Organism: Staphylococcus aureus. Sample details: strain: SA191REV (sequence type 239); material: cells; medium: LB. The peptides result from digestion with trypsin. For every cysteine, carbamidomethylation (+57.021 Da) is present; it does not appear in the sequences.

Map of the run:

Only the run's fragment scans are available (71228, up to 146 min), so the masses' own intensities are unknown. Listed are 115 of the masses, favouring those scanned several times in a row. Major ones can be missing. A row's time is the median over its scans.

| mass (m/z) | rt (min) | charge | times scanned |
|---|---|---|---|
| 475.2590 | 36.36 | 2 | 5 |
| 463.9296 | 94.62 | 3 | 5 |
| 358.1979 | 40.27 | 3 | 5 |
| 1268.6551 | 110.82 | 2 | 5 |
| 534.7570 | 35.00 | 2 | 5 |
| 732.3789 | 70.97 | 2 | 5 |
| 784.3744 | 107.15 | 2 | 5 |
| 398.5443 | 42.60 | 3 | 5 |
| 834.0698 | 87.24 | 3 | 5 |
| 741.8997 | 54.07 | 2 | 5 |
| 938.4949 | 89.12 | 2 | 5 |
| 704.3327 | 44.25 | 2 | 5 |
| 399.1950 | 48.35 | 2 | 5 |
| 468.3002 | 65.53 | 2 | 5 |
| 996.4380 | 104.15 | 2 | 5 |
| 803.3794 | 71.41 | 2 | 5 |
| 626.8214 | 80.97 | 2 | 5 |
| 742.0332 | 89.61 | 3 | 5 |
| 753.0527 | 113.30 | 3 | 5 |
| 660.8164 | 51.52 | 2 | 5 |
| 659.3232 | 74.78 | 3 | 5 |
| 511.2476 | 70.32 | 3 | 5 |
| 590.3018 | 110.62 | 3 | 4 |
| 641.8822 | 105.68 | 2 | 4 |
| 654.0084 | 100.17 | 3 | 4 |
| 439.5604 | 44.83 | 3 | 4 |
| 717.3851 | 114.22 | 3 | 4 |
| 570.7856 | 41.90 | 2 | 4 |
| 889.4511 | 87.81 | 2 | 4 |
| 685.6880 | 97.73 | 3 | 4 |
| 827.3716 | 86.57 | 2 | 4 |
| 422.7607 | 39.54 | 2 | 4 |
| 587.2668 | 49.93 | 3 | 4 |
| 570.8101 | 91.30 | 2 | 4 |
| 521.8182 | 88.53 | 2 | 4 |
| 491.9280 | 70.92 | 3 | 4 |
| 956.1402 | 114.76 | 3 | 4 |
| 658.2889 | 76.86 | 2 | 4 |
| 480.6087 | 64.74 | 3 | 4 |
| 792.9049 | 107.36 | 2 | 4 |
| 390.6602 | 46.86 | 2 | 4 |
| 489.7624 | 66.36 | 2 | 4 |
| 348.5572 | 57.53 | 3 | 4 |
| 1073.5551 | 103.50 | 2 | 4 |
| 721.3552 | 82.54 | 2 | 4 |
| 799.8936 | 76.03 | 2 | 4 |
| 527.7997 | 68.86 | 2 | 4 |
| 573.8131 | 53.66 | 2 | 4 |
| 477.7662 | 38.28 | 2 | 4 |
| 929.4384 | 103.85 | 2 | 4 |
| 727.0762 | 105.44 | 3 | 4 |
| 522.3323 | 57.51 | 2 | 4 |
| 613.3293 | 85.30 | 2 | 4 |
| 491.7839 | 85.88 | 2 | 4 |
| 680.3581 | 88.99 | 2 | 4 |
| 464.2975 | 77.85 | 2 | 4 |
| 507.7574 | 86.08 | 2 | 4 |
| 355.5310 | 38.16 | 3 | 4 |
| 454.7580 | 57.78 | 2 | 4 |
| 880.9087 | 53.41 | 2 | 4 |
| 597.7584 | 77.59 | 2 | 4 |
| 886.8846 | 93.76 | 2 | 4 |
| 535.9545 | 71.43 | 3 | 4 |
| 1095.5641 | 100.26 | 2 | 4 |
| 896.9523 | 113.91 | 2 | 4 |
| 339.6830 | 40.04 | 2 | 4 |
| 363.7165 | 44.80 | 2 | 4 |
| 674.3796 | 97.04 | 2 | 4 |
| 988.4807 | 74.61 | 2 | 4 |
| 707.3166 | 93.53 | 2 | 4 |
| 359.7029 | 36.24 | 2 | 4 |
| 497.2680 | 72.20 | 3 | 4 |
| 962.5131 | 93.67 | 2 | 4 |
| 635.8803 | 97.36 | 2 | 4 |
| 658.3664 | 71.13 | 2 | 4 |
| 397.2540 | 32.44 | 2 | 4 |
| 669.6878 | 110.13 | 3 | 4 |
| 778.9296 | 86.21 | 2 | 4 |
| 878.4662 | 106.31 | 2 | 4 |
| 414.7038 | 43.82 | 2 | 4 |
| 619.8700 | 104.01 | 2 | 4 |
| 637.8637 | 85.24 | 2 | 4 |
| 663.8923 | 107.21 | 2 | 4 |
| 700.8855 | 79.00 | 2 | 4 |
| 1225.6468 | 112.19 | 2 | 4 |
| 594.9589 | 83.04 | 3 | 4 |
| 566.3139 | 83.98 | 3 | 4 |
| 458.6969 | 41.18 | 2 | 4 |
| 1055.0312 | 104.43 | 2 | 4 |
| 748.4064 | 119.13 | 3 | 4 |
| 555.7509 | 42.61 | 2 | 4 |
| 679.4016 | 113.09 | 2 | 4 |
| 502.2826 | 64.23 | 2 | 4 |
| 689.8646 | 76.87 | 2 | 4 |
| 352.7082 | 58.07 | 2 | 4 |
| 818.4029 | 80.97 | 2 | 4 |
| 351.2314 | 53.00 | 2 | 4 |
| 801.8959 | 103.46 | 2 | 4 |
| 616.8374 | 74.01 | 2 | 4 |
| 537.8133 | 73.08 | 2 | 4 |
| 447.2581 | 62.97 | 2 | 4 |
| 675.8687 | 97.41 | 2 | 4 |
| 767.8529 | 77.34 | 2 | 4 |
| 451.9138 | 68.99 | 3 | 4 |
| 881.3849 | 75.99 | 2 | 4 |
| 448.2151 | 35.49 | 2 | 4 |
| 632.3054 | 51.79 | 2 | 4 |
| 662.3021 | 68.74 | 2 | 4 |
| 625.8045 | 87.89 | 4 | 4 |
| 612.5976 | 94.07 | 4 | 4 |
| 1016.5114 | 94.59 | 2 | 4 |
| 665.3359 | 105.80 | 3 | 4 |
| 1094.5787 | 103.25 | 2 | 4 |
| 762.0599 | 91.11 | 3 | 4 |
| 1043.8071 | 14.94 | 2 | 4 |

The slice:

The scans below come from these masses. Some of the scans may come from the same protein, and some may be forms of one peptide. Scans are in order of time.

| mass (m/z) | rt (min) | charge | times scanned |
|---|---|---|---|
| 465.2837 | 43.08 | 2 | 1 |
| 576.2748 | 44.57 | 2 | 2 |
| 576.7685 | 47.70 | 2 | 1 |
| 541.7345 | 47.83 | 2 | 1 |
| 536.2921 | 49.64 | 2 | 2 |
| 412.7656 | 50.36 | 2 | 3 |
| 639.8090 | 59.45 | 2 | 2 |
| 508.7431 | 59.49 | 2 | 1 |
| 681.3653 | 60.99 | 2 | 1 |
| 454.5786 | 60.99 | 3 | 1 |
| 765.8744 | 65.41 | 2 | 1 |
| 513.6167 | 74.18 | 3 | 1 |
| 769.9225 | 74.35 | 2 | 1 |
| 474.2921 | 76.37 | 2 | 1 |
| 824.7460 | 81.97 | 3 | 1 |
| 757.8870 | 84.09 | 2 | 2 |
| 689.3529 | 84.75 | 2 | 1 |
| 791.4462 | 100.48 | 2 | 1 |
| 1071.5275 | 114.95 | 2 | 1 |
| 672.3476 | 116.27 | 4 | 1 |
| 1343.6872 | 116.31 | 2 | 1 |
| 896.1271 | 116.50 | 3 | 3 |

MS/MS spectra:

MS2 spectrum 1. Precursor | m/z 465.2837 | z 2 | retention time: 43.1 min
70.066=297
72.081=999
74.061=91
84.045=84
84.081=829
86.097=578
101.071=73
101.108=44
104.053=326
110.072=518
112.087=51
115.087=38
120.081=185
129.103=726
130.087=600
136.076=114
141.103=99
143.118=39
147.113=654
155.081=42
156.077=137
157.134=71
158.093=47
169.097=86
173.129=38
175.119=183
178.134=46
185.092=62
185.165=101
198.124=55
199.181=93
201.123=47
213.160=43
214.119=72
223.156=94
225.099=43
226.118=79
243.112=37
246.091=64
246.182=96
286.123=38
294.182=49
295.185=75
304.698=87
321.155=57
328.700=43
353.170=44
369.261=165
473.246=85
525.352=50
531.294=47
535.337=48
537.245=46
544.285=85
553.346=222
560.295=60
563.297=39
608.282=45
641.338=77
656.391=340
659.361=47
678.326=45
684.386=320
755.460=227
Ions assigned:
147.11 y1 +K
246.18 y2 +V
213.16 b2 +VL
369.26 b3 +R
553.35 b5 +PS
684.39 b6 +M
129.10 y1-H2O
130.09 y1-NH3
544.29 y5-NH3
535.34 b5-H2O
185.17 a2
525.35 a5
656.39 a6
185.09 int PS
70.07 immonium P
72.08 immonium V
84.08 immonium K-NH3
86.10 immonium L/I
101.11 immonium K
104.05 immonium M
112.09 immonium R-NH3
Match: VLRPSMVK
Reliability: fairly confident, 90%

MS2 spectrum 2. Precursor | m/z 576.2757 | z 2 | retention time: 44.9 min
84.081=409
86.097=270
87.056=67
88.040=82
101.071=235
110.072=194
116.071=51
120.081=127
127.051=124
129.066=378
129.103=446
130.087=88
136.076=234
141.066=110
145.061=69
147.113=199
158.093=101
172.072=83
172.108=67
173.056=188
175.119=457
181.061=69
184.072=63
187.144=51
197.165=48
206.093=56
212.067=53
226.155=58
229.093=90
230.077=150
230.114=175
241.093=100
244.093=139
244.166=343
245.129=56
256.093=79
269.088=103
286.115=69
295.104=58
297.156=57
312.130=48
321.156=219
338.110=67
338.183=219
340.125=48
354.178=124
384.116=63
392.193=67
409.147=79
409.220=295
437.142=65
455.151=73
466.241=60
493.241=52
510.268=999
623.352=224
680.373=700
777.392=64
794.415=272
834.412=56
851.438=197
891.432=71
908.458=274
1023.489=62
Ions assigned:
175.12 y1 +R
338.18 y2 +Y
409.22 y3 +A
510.27 y4 +T
623.35 y5 +I
680.37 y6 +G
794.42 y7 +N
851.44 y8 +G
908.46 y9 +G
1023.49 y10 +D
129.07 b2 +AG
244.09 b3 +D
158.09 y1-NH3
321.16 y2-NH3
392.19 y3-NH3
493.24 y4-NH3
777.39 y7-NH3
834.41 y8-NH3
891.43 y9-NH3
340.13 b5-H2O
455.15 b6-NH3
101.07 a2
145.06 int GD-CO
172.07 int GN
173.06 int GD
229.09 int GGN
230.08 int GDG
286.12 int GGNG
86.10 immonium L/I
87.06 immonium N
88.04 immonium D
136.08 immonium Y
Match: AGDGGNGITAYR
Reliability: confident, 99%

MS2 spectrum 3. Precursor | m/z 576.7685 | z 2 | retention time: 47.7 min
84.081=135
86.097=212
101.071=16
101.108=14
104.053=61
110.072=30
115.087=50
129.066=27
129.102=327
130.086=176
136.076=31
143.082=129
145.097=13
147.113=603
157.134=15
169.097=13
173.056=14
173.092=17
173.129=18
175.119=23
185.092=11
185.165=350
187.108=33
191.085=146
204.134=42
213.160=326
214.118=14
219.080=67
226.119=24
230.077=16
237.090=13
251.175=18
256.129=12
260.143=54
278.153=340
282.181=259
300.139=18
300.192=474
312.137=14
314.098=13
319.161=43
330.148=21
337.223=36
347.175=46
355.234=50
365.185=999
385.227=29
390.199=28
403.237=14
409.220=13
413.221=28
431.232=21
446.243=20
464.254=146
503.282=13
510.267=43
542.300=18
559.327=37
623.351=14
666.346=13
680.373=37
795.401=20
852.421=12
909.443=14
Against scan 2, the neutral mass is about 0.99 Da heavier. Recurring here: scan 2's b2, y1, y3, y4, y5 and y6. Shifted by that mass: scan 2's y7 to 795.40, y8 to 852.42, y9 to 909.44.
Ions assigned:
175.12 y1 +R
409.22 y3 +AY
510.27 y4 +T
623.35 y5 +I
680.37 y6 +G
795.40 y7 +N(deam)
852.42 y8 +G
909.44 y9 +G
129.07 b2 +AG
101.07 a2
86.10 immonium L/I
136.08 immonium Y
Match: AGDGGN(deam)GITAYR
Reliability: fairly confident, 90%

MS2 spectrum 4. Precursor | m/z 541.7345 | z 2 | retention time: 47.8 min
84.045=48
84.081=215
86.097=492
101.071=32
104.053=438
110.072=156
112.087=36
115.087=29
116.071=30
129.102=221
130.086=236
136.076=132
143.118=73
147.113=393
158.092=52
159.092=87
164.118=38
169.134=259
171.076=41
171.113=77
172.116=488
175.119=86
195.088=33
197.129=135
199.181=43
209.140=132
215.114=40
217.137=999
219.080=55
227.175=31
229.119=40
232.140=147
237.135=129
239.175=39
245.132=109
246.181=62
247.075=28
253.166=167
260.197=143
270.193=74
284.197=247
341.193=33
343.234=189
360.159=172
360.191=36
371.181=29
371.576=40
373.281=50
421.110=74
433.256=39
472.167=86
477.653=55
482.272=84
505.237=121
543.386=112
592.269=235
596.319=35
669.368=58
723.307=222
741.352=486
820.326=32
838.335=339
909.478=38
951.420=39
Ions assigned:
175.12 y1 +R
232.14 y2 +G
505.24 y5 +GSE
592.27 y6 +S
723.31 y7 +M
838.34 y8 +D
951.42 y9 +I
245.13 b2 +MI
360.16 b3 +D
158.09 y1-NH3
215.11 y2-NH3
820.33 y8-H2O
217.14 a2
84.05 immonium E-H2O
86.10 immonium L/I
104.05 immonium M
112.09 immonium R-NH3
Match: MIDMSGSEGR
Reliability: confident, 99%

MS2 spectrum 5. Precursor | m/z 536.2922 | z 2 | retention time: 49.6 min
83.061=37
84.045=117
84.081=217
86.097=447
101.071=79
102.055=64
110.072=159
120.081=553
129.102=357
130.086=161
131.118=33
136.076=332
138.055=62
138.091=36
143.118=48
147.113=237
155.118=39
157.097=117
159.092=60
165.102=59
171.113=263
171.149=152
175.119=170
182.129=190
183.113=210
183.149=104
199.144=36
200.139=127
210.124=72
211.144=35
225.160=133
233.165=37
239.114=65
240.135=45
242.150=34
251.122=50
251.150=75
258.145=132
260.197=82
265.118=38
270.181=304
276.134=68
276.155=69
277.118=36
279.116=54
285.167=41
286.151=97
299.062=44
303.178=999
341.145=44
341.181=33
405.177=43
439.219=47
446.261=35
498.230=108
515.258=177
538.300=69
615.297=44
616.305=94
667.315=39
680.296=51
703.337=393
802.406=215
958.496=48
Ions assigned:
175.12 y1 +R
303.18 y2 +Q
515.26 y4 +PD
616.31 y5 +T
703.34 y6 +S
802.41 y7 +V
958.50 y9 +GV
171.11 b2 +LG
270.18 b3 +V
285.17 y2-H2O
286.15 y2-NH3
498.23 y4-NH3
143.12 a2
341.15 int PDQ
84.05 immonium Q-NH3
86.10 immonium L/I
101.07 immonium Q
Match: LGVVSTPDQR
Reliability: confident, 99%

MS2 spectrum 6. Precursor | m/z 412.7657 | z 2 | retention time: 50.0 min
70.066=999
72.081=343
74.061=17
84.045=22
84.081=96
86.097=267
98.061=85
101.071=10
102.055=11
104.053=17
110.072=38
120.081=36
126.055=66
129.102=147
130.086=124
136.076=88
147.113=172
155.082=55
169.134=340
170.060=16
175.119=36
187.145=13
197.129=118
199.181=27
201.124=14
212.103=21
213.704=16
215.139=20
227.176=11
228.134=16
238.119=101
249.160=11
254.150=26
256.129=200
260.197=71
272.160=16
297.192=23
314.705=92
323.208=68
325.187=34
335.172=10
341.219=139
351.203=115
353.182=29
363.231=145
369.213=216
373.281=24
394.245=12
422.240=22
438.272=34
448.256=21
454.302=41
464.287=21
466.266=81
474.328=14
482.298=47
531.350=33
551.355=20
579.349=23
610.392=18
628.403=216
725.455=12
Ions assigned:
147.11 y1 +K
260.20 y2 +I
373.28 y3 +I
474.33 y4 +T
531.35 y5 +G
628.40 y6 +P
314.71 y6^2
725.46 y7 +P
363.23 y7^2
197.13 b2 +VP
351.20 b4 +PG
129.10 y1-H2O
130.09 y1-NH3
610.39 y6-H2O
169.13 a2
323.21 a4
155.08 int PG
187.15 int TI-CO
199.18 int II-CO
215.14 int TI
227.18 int II
238.12 int PGT-H2O
254.15 int GTI-H2O
256.13 int PGT
272.16 int GTI
353.18 int PPGT
369.21 int PGTI
466.27 int PPGTI
482.30 int PGTII
579.35 int PPGTII
70.07 immonium P
72.08 immonium V
74.06 immonium T
84.08 immonium K-NH3
86.10 immonium L/I
Match: VPPGTIIK
Reliability: fairly confident, 90%
Alternatives: VPPGTLIK [doubtful, 10%]
The sequence fits with Ile and with Leu.

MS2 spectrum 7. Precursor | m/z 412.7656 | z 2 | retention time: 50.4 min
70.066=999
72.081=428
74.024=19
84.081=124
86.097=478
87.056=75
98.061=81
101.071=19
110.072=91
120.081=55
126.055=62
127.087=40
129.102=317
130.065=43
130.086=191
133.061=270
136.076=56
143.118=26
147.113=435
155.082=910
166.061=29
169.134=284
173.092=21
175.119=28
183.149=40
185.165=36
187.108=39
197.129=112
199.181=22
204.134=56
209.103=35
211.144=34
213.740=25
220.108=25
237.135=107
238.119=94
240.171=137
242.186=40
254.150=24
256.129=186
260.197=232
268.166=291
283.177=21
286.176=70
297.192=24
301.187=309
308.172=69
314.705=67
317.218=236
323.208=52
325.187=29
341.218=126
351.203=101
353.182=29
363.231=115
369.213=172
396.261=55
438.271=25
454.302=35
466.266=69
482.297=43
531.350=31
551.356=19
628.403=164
Same precursor as scan 6 and at about the same time. Recurring here: that scan's b2, b4, y1, y2, y5, y6, y6^2 and y7^2.
Ions assigned:
147.11 y1 +K
260.20 y2 +I
531.35 y5 +GTI
628.40 y6 +P
314.71 y6^2
363.23 y7^2 +P
197.13 b2 +VP
351.20 b4 +PG
129.10 y1-H2O
130.09 y1-NH3
242.19 y2-H2O
169.13 a2
323.21 a4
127.09 int PG-CO
155.08 int PG
238.12 int PGT-H2O
256.13 int PGT
353.18 int PPGT
369.21 int PGTI
466.27 int PPGTI
482.30 int PGTII
70.07 immonium P
72.08 immonium V
84.08 immonium K-NH3
86.10 immonium L/I
Match: VPPGTIIK
Reliability: fairly confident, 85%
Alternatives: VPPGTLIK [doubtful, 10%]
The sequence fits with Ile and with Leu.

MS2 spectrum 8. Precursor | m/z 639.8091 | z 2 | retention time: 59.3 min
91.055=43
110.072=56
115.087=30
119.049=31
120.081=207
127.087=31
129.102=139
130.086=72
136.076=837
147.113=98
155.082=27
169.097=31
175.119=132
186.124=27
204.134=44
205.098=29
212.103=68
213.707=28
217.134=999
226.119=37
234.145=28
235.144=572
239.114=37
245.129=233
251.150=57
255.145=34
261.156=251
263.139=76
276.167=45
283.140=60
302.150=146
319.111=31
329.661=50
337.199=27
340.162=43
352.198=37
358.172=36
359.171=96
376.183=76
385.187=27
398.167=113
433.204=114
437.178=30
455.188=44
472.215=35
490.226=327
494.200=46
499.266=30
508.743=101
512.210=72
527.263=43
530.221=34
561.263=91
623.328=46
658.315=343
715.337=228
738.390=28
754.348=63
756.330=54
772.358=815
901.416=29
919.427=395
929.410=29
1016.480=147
Ions assigned:
147.11 y1 +K
204.13 y2 +G
261.16 y3 +G
376.18 y4 +D
433.20 y5 +G
490.23 y6 +G
561.26 y7 +A
658.32 y8 +P
329.66 y8^2
715.34 y9 +G
358.17 y9^2
772.36 y10 +G
919.43 y11 +F
1016.48 y12 +P
508.74 y12^2
263.14 b2 +YV
129.10 y1-H2O
130.09 y1-NH3
186.12 y2-H2O
472.22 y6-H2O
754.35 y10-H2O
901.42 y11-H2O
245.13 b2-H2O
235.14 a2
127.09 int GP-CO
155.08 int GP
169.10 int PA
205.10 int FG
212.10 int GGP
226.12 int GPA
283.14 int GGPA
302.15 int PFG
359.17 int PFGG
398.17 int PAGGD
455.19 int PAGGDG
527.26 int PFGGPA
120.08 immonium F
136.08 immonium Y
Match: YVPFGGPAGGDGGK
Reliability: confident, 99%

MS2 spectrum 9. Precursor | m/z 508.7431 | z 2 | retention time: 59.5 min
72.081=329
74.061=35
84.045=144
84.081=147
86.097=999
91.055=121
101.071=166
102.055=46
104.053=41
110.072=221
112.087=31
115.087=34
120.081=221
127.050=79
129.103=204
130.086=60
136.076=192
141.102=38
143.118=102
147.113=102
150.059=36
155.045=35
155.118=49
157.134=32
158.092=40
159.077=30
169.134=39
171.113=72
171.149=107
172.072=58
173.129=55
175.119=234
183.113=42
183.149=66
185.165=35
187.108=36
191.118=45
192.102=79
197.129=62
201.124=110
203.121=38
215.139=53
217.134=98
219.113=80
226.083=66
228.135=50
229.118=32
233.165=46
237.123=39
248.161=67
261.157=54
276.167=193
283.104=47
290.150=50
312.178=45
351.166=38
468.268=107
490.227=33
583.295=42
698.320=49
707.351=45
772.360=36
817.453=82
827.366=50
Compared with scan 8, the neutral mass is about 262.13 Da lighter. Recurring here: scan 8's y1, y3, y6 and y10.
Ions assigned:
147.11 y1 +K
261.16 y3 +GG
490.23 y6 +GGD
772.36 y10
129.10 y1-H2O
130.09 y1-NH3
187.11 y2-NH3
698.32 y9-NH3
217.13 a2
84.08 immonium K-NH3
120.08 immonium F
Match: PFGGPAGGDGGK
Reliability: leaning, 65%

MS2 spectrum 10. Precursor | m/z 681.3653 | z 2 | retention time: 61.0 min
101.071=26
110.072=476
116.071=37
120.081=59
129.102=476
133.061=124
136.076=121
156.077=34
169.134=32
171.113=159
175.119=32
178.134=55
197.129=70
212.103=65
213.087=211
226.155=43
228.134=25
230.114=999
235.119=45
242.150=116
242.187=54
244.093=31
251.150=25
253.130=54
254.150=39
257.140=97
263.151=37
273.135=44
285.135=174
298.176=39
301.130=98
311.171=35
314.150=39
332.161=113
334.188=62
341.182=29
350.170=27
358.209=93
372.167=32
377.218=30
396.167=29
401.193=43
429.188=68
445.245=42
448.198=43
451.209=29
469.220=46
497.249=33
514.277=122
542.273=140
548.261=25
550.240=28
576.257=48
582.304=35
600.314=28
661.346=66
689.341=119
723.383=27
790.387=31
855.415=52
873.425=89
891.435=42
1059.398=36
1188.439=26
Ions assigned:
133.06 y1 +N
230.11 y2 +P
358.21 y3 +K
171.11 b2 +IG
242.15 b3 +A
542.27 b5 +YH
689.34 b6 +F
790.39 b7 +T
891.44 b8 +T
212.10 y2-H2O
213.09 y2-NH3
341.18 y3-NH3
873.43 b8-H2O
514.28 a5
661.35 a6
226.16 int KP
242.19 int IK
257.14 int HF-CO
273.14 int YH-CO
285.14 int HF
301.13 int YH
332.16 int FTT-H2O
350.17 int FTT
372.17 int AYH
429.19 int GAYH
448.20 int YHF
110.07 immonium H
120.08 immonium F
136.08 immonium Y
Match: IGAYHFTTIKPN
Reliability: confident, 99%

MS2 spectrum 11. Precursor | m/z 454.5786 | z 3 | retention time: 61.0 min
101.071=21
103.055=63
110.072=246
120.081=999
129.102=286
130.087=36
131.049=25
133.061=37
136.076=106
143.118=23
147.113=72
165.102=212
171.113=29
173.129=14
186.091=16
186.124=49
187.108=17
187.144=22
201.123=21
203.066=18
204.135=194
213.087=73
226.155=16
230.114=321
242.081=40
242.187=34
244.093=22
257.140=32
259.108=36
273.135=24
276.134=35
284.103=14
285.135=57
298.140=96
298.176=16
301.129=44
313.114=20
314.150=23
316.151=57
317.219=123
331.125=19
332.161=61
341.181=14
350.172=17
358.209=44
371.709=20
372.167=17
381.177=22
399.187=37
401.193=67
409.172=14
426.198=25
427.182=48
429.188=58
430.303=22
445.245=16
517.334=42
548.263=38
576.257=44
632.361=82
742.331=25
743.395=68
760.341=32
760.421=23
Ions assigned:
133.06 y1 +N
230.11 y2 +P
358.21 y3 +K
171.11 b2 +IG
213.09 y2-NH3
341.18 y3-NH3
143.12 a2
226.16 int KP
242.19 int IK
257.14 int HF-CO
273.14 int YH-CO
285.14 int HF
301.13 int YH
332.16 int FTT-H2O
350.17 int FTT
372.17 int AYH
429.19 int GAYH
110.07 immonium H
120.08 immonium F
136.08 immonium Y
Match: IGAYHFTTIKPN
Reliability: doubtful, 30%

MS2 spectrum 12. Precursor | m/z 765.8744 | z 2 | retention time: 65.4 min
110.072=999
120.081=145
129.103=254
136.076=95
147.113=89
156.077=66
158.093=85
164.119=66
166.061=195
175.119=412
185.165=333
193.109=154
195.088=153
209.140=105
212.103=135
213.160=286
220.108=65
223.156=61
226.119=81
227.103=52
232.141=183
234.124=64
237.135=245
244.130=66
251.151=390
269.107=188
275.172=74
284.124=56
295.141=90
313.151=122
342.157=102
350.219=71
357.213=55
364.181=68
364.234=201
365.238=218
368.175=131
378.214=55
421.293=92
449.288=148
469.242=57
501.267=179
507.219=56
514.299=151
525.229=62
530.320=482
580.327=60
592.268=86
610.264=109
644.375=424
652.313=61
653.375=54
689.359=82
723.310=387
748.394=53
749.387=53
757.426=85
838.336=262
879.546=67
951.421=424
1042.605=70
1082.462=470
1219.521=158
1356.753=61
Compared with scan 4, this peptide measures about 448.28 Da heavier. Recurring here: scan 4's y1, y2, y6, y7, y8 and y9.
Ions assigned:
175.12 y1 +R
232.14 y2 +G
592.27 y6
723.31 y7 +M
838.34 y8 +D
951.42 y9 +I
1082.46 y10 +M
1219.52 y11 +H
610.26 y11^2
213.16 b2 +VI
449.29 b4 +VH
580.33 b5 +M
158.09 y1-NH3
185.17 a2
421.29 a4
209.14 int VH-CO
237.14 int VH
269.11 int HM
350.22 int IVH
368.18 int VHM
110.07 immonium H
Match: VIVHMIDMSGSEGR
Reliability: confident, 99%

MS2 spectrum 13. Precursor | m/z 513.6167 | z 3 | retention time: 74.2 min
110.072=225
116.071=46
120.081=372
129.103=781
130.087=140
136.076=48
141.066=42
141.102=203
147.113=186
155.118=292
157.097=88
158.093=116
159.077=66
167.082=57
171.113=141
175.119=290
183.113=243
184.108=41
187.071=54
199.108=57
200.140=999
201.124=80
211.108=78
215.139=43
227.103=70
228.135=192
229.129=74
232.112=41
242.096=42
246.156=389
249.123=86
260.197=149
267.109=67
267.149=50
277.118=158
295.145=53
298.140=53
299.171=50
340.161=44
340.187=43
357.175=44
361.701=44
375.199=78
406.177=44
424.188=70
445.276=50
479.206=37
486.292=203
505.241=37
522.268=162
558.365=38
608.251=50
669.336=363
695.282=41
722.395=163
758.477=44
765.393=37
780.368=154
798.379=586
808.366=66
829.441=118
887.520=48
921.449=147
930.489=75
Ions assigned:
147.11 y1 +K
260.20 y2 +L
445.28 y4 +NA
558.37 y5 +I
758.48 y7 +SL
887.52 y8 +E
157.10 b2 +GV
130.09 y1-NH3
267.15 b3-H2O
129.10 a2
299.17 int INA
110.07 immonium H
Match: GVQMVHESLINALK
Reliability: confident, 99%

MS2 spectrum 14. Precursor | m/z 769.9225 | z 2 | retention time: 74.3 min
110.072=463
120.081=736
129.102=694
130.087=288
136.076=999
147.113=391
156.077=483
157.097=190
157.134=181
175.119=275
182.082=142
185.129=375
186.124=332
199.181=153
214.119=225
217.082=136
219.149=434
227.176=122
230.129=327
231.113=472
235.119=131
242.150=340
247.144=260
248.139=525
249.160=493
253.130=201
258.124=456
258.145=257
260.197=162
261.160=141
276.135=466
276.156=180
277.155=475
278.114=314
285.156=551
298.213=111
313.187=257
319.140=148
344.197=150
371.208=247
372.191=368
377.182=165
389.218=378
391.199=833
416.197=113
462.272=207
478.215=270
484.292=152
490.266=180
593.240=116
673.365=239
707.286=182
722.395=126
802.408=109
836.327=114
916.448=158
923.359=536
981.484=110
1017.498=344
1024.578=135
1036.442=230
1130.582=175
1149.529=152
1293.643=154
The same neutral mass as scan 13, at another charge and at about the same time. Recurring here: scan 13's b2, y1 and y2.
Ions assigned:
147.11 y1 +K
260.20 y2 +L
1024.58 y9
157.10 b2 +GV
285.16 b3 +Q
416.20 b4 +M
981.48 b9
130.09 y1-NH3
129.10 a2
110.07 immonium H
Match: GVQMVHESLINALK
Reliability: confident, 99%
Looks chimeric with: QFILISENDSDEK, 2+, precursor 769.37. Ions: b2 276.14, y2 276.16, b3 389.22, y4 478.22, y5 593.24, y6 707.29, y7 836.33, y8 923.36, y9 1036.44, y10 1149.53

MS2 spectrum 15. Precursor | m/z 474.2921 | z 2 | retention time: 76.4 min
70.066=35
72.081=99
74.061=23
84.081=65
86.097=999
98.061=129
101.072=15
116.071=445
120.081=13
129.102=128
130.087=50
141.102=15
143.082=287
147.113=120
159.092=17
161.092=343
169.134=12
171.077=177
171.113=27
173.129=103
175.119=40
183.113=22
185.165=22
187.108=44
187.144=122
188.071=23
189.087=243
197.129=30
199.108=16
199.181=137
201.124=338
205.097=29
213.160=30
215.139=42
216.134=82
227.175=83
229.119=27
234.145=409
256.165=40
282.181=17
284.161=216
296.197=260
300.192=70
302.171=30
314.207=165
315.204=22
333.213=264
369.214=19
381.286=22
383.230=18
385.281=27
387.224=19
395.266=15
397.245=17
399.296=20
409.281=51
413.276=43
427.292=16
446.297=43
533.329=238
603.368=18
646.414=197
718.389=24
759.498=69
Ions assigned:
147.11 y1 +K
234.15 y2 +S
333.21 y3 +V
446.30 y4 +I
533.33 y5 +S
646.41 y6 +L
759.50 y7 +L
189.09 b2 +ST
302.17 b3 +L
129.10 y1-H2O
130.09 y1-NH3
216.13 y2-H2O
315.20 y3-H2O
215.14 y4-NH3^2
171.08 b2-H2O
284.16 b3-H2O
397.25 b4-H2O
161.09 a2
173.13 int LS-CO
183.11 int LS-H2O
185.17 int IV-CO
187.11 int VS
199.18 int LL-CO
201.12 int LS
213.16 int IV
227.18 int LL
282.18 int SIV-H2O
296.20 int LLS-H2O
300.19 int SIV
314.21 int LLS
387.22 int SIVS
413.28 int LSIV
427.29 int LLSI
72.08 immonium V
74.06 immonium T
84.08 immonium K-NH3
86.10 immonium L/I
Match: STLLSIVSK
Reliability: confident, 99%

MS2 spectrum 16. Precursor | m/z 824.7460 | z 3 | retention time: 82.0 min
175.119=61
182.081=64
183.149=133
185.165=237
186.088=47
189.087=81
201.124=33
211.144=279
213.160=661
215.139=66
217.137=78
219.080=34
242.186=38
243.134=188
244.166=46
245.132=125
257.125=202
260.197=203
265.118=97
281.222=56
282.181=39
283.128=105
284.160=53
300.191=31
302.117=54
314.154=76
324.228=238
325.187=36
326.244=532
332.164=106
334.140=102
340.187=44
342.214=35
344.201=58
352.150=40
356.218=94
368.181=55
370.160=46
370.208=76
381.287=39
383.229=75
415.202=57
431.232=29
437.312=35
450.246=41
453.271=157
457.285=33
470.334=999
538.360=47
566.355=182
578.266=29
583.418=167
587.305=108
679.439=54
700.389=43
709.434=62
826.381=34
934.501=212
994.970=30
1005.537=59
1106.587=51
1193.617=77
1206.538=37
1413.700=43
Ions assigned: no ion series assigned
Match: unassigned

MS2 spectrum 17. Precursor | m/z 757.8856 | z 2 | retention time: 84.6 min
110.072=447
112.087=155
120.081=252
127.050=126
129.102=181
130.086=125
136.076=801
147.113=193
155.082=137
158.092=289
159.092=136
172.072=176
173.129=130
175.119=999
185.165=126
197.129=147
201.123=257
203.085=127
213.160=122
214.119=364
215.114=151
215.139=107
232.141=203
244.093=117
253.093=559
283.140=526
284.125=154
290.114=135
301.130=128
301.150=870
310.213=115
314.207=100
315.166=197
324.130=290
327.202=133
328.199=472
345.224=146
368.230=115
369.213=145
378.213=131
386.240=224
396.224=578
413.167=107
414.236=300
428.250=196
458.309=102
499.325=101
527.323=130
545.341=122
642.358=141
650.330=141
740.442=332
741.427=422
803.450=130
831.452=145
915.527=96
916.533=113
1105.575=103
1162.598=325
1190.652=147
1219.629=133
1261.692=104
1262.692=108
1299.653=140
Ions assigned:
147.11 y1 +K
803.45 y7
916.53 y8 +L
284.13 b3 +GEP
129.10 y1-H2O
130.09 y1-NH3
Match: GEPGEELDVSLELK
Reliability: fairly confident, 90%

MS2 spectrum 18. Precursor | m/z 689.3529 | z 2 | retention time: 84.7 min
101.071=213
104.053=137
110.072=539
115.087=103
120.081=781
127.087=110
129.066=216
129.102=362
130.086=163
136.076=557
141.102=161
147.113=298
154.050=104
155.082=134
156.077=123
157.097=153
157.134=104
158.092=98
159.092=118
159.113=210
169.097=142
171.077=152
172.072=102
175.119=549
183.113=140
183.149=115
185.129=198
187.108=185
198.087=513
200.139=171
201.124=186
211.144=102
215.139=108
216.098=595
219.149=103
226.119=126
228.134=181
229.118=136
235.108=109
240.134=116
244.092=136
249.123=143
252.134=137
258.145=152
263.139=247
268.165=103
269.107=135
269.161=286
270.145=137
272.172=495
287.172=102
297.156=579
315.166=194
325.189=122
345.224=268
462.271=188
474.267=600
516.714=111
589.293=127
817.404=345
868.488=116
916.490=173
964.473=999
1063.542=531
Ions assigned:
175.12 y1 +R
345.22 y3 +GL
474.27 y4 +E
589.29 y5 +D
817.40 y7 +EV
964.47 y8 +F
1063.54 y9 +V
129.07 b2 +GA
216.10 b3 +S
315.17 b4 +V
158.09 y1-NH3
198.09 b3-H2O
297.16 b4-H2O
101.07 a2
287.17 a4
159.11 int SV-CO
169.10 int SV-H2O
187.11 int SV
201.12 int EV-CO
229.12 int EV
240.13 int ASV-H2O
258.15 int ASV
120.08 immonium F
Match: GASVVFEVDEGLR
Reliability: confident, 99%

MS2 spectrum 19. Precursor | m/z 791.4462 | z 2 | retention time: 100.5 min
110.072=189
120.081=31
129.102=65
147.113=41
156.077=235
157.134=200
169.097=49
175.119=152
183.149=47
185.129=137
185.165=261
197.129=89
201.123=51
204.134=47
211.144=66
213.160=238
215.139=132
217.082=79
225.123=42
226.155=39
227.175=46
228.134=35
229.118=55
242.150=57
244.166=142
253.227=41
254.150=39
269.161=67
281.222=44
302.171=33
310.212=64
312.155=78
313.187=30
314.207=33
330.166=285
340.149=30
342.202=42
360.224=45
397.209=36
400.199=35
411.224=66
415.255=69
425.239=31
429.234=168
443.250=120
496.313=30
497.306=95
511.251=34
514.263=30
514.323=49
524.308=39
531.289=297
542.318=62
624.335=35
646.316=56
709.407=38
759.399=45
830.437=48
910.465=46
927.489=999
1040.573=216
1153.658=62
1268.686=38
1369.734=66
Ions assigned:
175.12 y1 +R
531.29 y4 +NIE
646.32 y5 +D
759.40 y6 +I
830.44 y7 +A
927.49 y8 +P
1040.57 y9 +L
1153.66 y10 +I
1268.69 y11 +D
1369.73 y12 +T
213.16 b2 +VL
314.21 b3 +T
429.23 b4 +D
542.32 b5 +I
514.26 y4-NH3
910.47 y8-NH3
411.22 b4-H2O
524.31 b5-H2O
185.17 a2
514.32 a5
157.13 int AI-CO
169.10 int PA
183.15 int LP-CO
185.13 int AI
197.13 int LT-H2O
201.12 int DI-CO
211.14 int LP
215.14 int LT
217.08 int TD
227.18 int IL
228.13 int NI
229.12 int DI
312.16 int LTD-H2O
330.17 int LTD
342.20 int DIL
397.21 int PAID
443.25 int LTDI
511.25 int PAIDN
624.34 int PAIDNI
Match: VLTDILPAIDNIER
Reliability: confident, 99%

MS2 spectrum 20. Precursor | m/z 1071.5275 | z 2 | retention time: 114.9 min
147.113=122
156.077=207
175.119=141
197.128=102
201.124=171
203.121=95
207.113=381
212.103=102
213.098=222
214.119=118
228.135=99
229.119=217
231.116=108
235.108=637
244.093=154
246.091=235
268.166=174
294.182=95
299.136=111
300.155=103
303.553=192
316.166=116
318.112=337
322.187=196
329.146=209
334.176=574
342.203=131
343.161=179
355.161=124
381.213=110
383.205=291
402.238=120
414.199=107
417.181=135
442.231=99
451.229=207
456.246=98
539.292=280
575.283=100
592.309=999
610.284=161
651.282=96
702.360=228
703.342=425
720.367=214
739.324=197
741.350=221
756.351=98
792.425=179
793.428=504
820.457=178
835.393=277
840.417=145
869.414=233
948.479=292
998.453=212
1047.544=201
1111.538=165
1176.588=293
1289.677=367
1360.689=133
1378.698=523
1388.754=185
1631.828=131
Ions assigned:
156.08 y1 +H
213.10 y2 +G
383.21 y4 +GL
539.29 y6 +GV
741.35 y8 +SD
869.41 y10 +GA
998.45 y11 +E
1111.54 y12 +I
1378.70 y15 +PGL
235.11 b2 +SF
334.18 b3 +V
651.28 b6 +MAD
1360.69 y15-H2O
316.17 b3-H2O
207.11 a2
214.12 int GVG
228.14 int GLG
268.17 int LPG
300.16 int ADL
318.11 int MAD
329.15 int DGVG
417.18 int VMAD
Match: SFVMADLPGLIEGASDGVGLGH
Reliability: confident, 99%

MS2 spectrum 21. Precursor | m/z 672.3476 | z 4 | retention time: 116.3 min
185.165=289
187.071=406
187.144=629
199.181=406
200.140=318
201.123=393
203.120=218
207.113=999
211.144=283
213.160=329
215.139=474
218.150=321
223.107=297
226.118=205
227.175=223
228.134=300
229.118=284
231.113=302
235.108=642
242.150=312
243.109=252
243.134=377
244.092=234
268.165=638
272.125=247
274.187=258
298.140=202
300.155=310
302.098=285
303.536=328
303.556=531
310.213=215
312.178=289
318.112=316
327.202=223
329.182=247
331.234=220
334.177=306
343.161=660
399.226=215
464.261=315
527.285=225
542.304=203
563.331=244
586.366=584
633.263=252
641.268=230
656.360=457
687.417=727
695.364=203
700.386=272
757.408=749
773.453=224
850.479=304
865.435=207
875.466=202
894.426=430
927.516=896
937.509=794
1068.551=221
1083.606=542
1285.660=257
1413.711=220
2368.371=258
Compared with scan 20, this peptide measures about 544.32 Da heavier. The peaks in common include scan 20's b2 and b3. Shifted by that mass: that scan's y1 to 700.39 (y5 here), y2 to 757.41 (y6 here), y4 to 927.52 (y8 here), y6 to 1083.61 (y10 here), y8 to 1285.66 (y12 here).
Ions assigned:
563.33 y4
700.39 y5 +H
757.41 y6 +G
927.52 y8 +GL
464.26 y8^2
1083.61 y10 +GV
542.30 y10^2
1285.66 y12 +SD
1413.71 y14 +GA
235.11 b2 +SF
334.18 b3 +V
633.26 b6-H2O
207.11 a2
228.13 int GLG
268.17 int LPG
272.13 int DGV
300.16 int ADL
318.11 int MAD
327.20 int GVGL
Match: SFVMADLPGLIEGASDGVGLGHQFLR
Reliability: fairly confident, 90%

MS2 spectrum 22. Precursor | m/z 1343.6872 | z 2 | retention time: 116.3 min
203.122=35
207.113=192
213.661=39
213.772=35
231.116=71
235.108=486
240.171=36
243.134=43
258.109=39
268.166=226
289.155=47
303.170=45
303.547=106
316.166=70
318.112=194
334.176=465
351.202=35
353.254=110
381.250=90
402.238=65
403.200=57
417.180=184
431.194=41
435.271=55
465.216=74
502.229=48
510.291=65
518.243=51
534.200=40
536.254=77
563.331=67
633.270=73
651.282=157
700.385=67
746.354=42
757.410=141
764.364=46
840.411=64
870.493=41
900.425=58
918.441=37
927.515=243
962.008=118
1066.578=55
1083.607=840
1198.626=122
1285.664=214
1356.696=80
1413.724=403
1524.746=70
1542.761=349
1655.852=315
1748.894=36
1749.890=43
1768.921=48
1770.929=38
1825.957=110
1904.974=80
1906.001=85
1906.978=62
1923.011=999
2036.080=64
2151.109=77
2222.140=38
Same neutral mass as scan 21, in a different charge state and at about the same time. The peaks in common include that scan's b3, y4, y5, y6, y8, y10, y12 and y14.
Ions assigned:
435.27 y3 +FLR
563.33 y4 +Q
700.39 y5 +H
757.41 y6 +G
870.49 y7 +L
927.52 y8 +G
1083.61 y10 +GV
1198.63 y11 +D
1285.66 y12 +S
1356.70 y13 +A
1413.72 y14 +G
1542.76 y15 +E
1655.85 y16 +I
1768.92 y17 +L
1825.96 y18 +G
1923.01 y19 +P
962.01 y19^2
2036.08 y20 +L
2151.11 y21 +D
2222.14 y22 +A
235.11 b2 +SF
334.18 b3 +V
465.22 b4 +M
536.25 b5 +A
651.28 b6 +D
764.36 b7 +L
918.44 b9 +PG
1066.58 y10-NH3
1524.75 y15-H2O
316.17 b3-H2O
518.24 b5-H2O
633.27 b6-H2O
746.35 b7-H2O
900.43 b9-H2O
207.11 a2
203.12 int VM-CO
231.12 int VM
243.13 int IE
258.11 int EGA
268.17 int LPG
318.11 int MAD
381.25 int LPGL
417.18 int VMAD
431.19 int MADL
510.29 int PGLIE
Match: SFVMADLPGLIEGASDGVGLGHQFLR
Reliability: confident, 99%

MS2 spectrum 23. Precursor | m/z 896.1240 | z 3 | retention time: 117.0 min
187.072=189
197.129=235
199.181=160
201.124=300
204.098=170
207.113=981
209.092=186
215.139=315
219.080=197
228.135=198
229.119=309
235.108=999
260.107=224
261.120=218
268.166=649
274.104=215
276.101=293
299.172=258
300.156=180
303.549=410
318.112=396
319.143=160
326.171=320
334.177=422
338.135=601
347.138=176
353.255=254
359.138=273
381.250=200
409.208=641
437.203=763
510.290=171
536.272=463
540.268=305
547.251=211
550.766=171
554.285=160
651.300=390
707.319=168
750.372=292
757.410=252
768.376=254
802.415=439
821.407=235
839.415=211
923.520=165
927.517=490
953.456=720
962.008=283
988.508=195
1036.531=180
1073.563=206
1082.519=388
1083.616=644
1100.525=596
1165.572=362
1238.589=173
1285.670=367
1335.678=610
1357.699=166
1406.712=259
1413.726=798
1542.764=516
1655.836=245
Same neutral mass as scan 22, at another charge. Shared peaks include scan 22's b3, y6, y8, y10, y12, y14, y15 and y19^2.
Ions assigned:
757.41 y6
927.52 y8 +GL
1083.62 y10 +GV
1285.67 y12 +SD
1413.73 y14 +GA
1542.76 y15 +E
962.01 y19^2
235.11 b2 +SF
334.18 b3 +V
207.11 a2
228.14 int GLG
268.17 int LPG
274.10 int ASD
300.16 int ADL
318.11 int MAD
326.17 int DLP
381.25 int LPGL
510.29 int PGLIE
Match: SFVMADLPGLIEGASDGVGLGHQFLR
Reliability: fairly confident, 90%

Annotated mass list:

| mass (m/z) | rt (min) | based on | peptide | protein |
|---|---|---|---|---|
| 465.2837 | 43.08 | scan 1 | VLRPSMVK | grpE |
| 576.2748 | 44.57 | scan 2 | AGDGGNGITAYR | obg |
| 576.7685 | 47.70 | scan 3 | AGDGGN(deam)GITAYR | obg |
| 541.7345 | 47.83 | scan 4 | MIDMSGSEGR | obg |
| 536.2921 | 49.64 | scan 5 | LGVVSTPDQR | obg |
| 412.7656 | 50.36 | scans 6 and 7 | VPPGTIIK | obg |
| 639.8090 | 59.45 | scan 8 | YVPFGGPAGGDGGK | obg |
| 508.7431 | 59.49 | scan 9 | PFGGPAGGDGGK (uncertain) | obg, if the peptide is right |
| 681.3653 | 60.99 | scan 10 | IGAYHFTTIKPN | obg |
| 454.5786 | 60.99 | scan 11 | IGAYHFTTIKPN (only a guess) | obg, if the peptide is right |
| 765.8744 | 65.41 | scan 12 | VIVHMIDMSGSEGR | obg |
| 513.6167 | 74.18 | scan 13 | GVQMVHESLINALK | grpE |
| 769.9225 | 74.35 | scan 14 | GVQMVHESLINALK | grpE |
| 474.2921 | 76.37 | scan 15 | STLLSIVSK | obg |
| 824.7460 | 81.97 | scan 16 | not assigned | - |
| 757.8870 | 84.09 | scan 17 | GEPGEELDVSLELK | obg |
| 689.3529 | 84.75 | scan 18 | GASVVFEVDEGLR | obg |
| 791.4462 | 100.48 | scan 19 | VLTDILPAIDNIER | grpE |
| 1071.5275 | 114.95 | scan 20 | SFVMADLPGLIEGASDGVGLGH | obg |
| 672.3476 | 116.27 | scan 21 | SFVMADLPGLIEGASDGVGLGHQFLR | obg |
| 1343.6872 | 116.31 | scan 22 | SFVMADLPGLIEGASDGVGLGHQFLR | obg |
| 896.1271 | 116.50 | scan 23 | SFVMADLPGLIEGASDGVGLGHQFLR | obg |

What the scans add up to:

- Scans 1, 13, 14 and 19: 3 peptides of Protein GrpE (grpE, P63191). These scans cover residues 106-119, 136-149 and 198-205 of its 208 residues.
- Scans 2, 3, 4, 5, 6, 7, 8, 10, 12, 15, 17, 18, 20, 21, 22 and 23: 12 peptides of GTPase Obg (obg, Q99TK9). These scans cover residues 12-23, 27-53, 89-96, 143-156, 172-180, 185-232 and 239-252 of its 430 residues. Scans 9 and 11 may belong here too.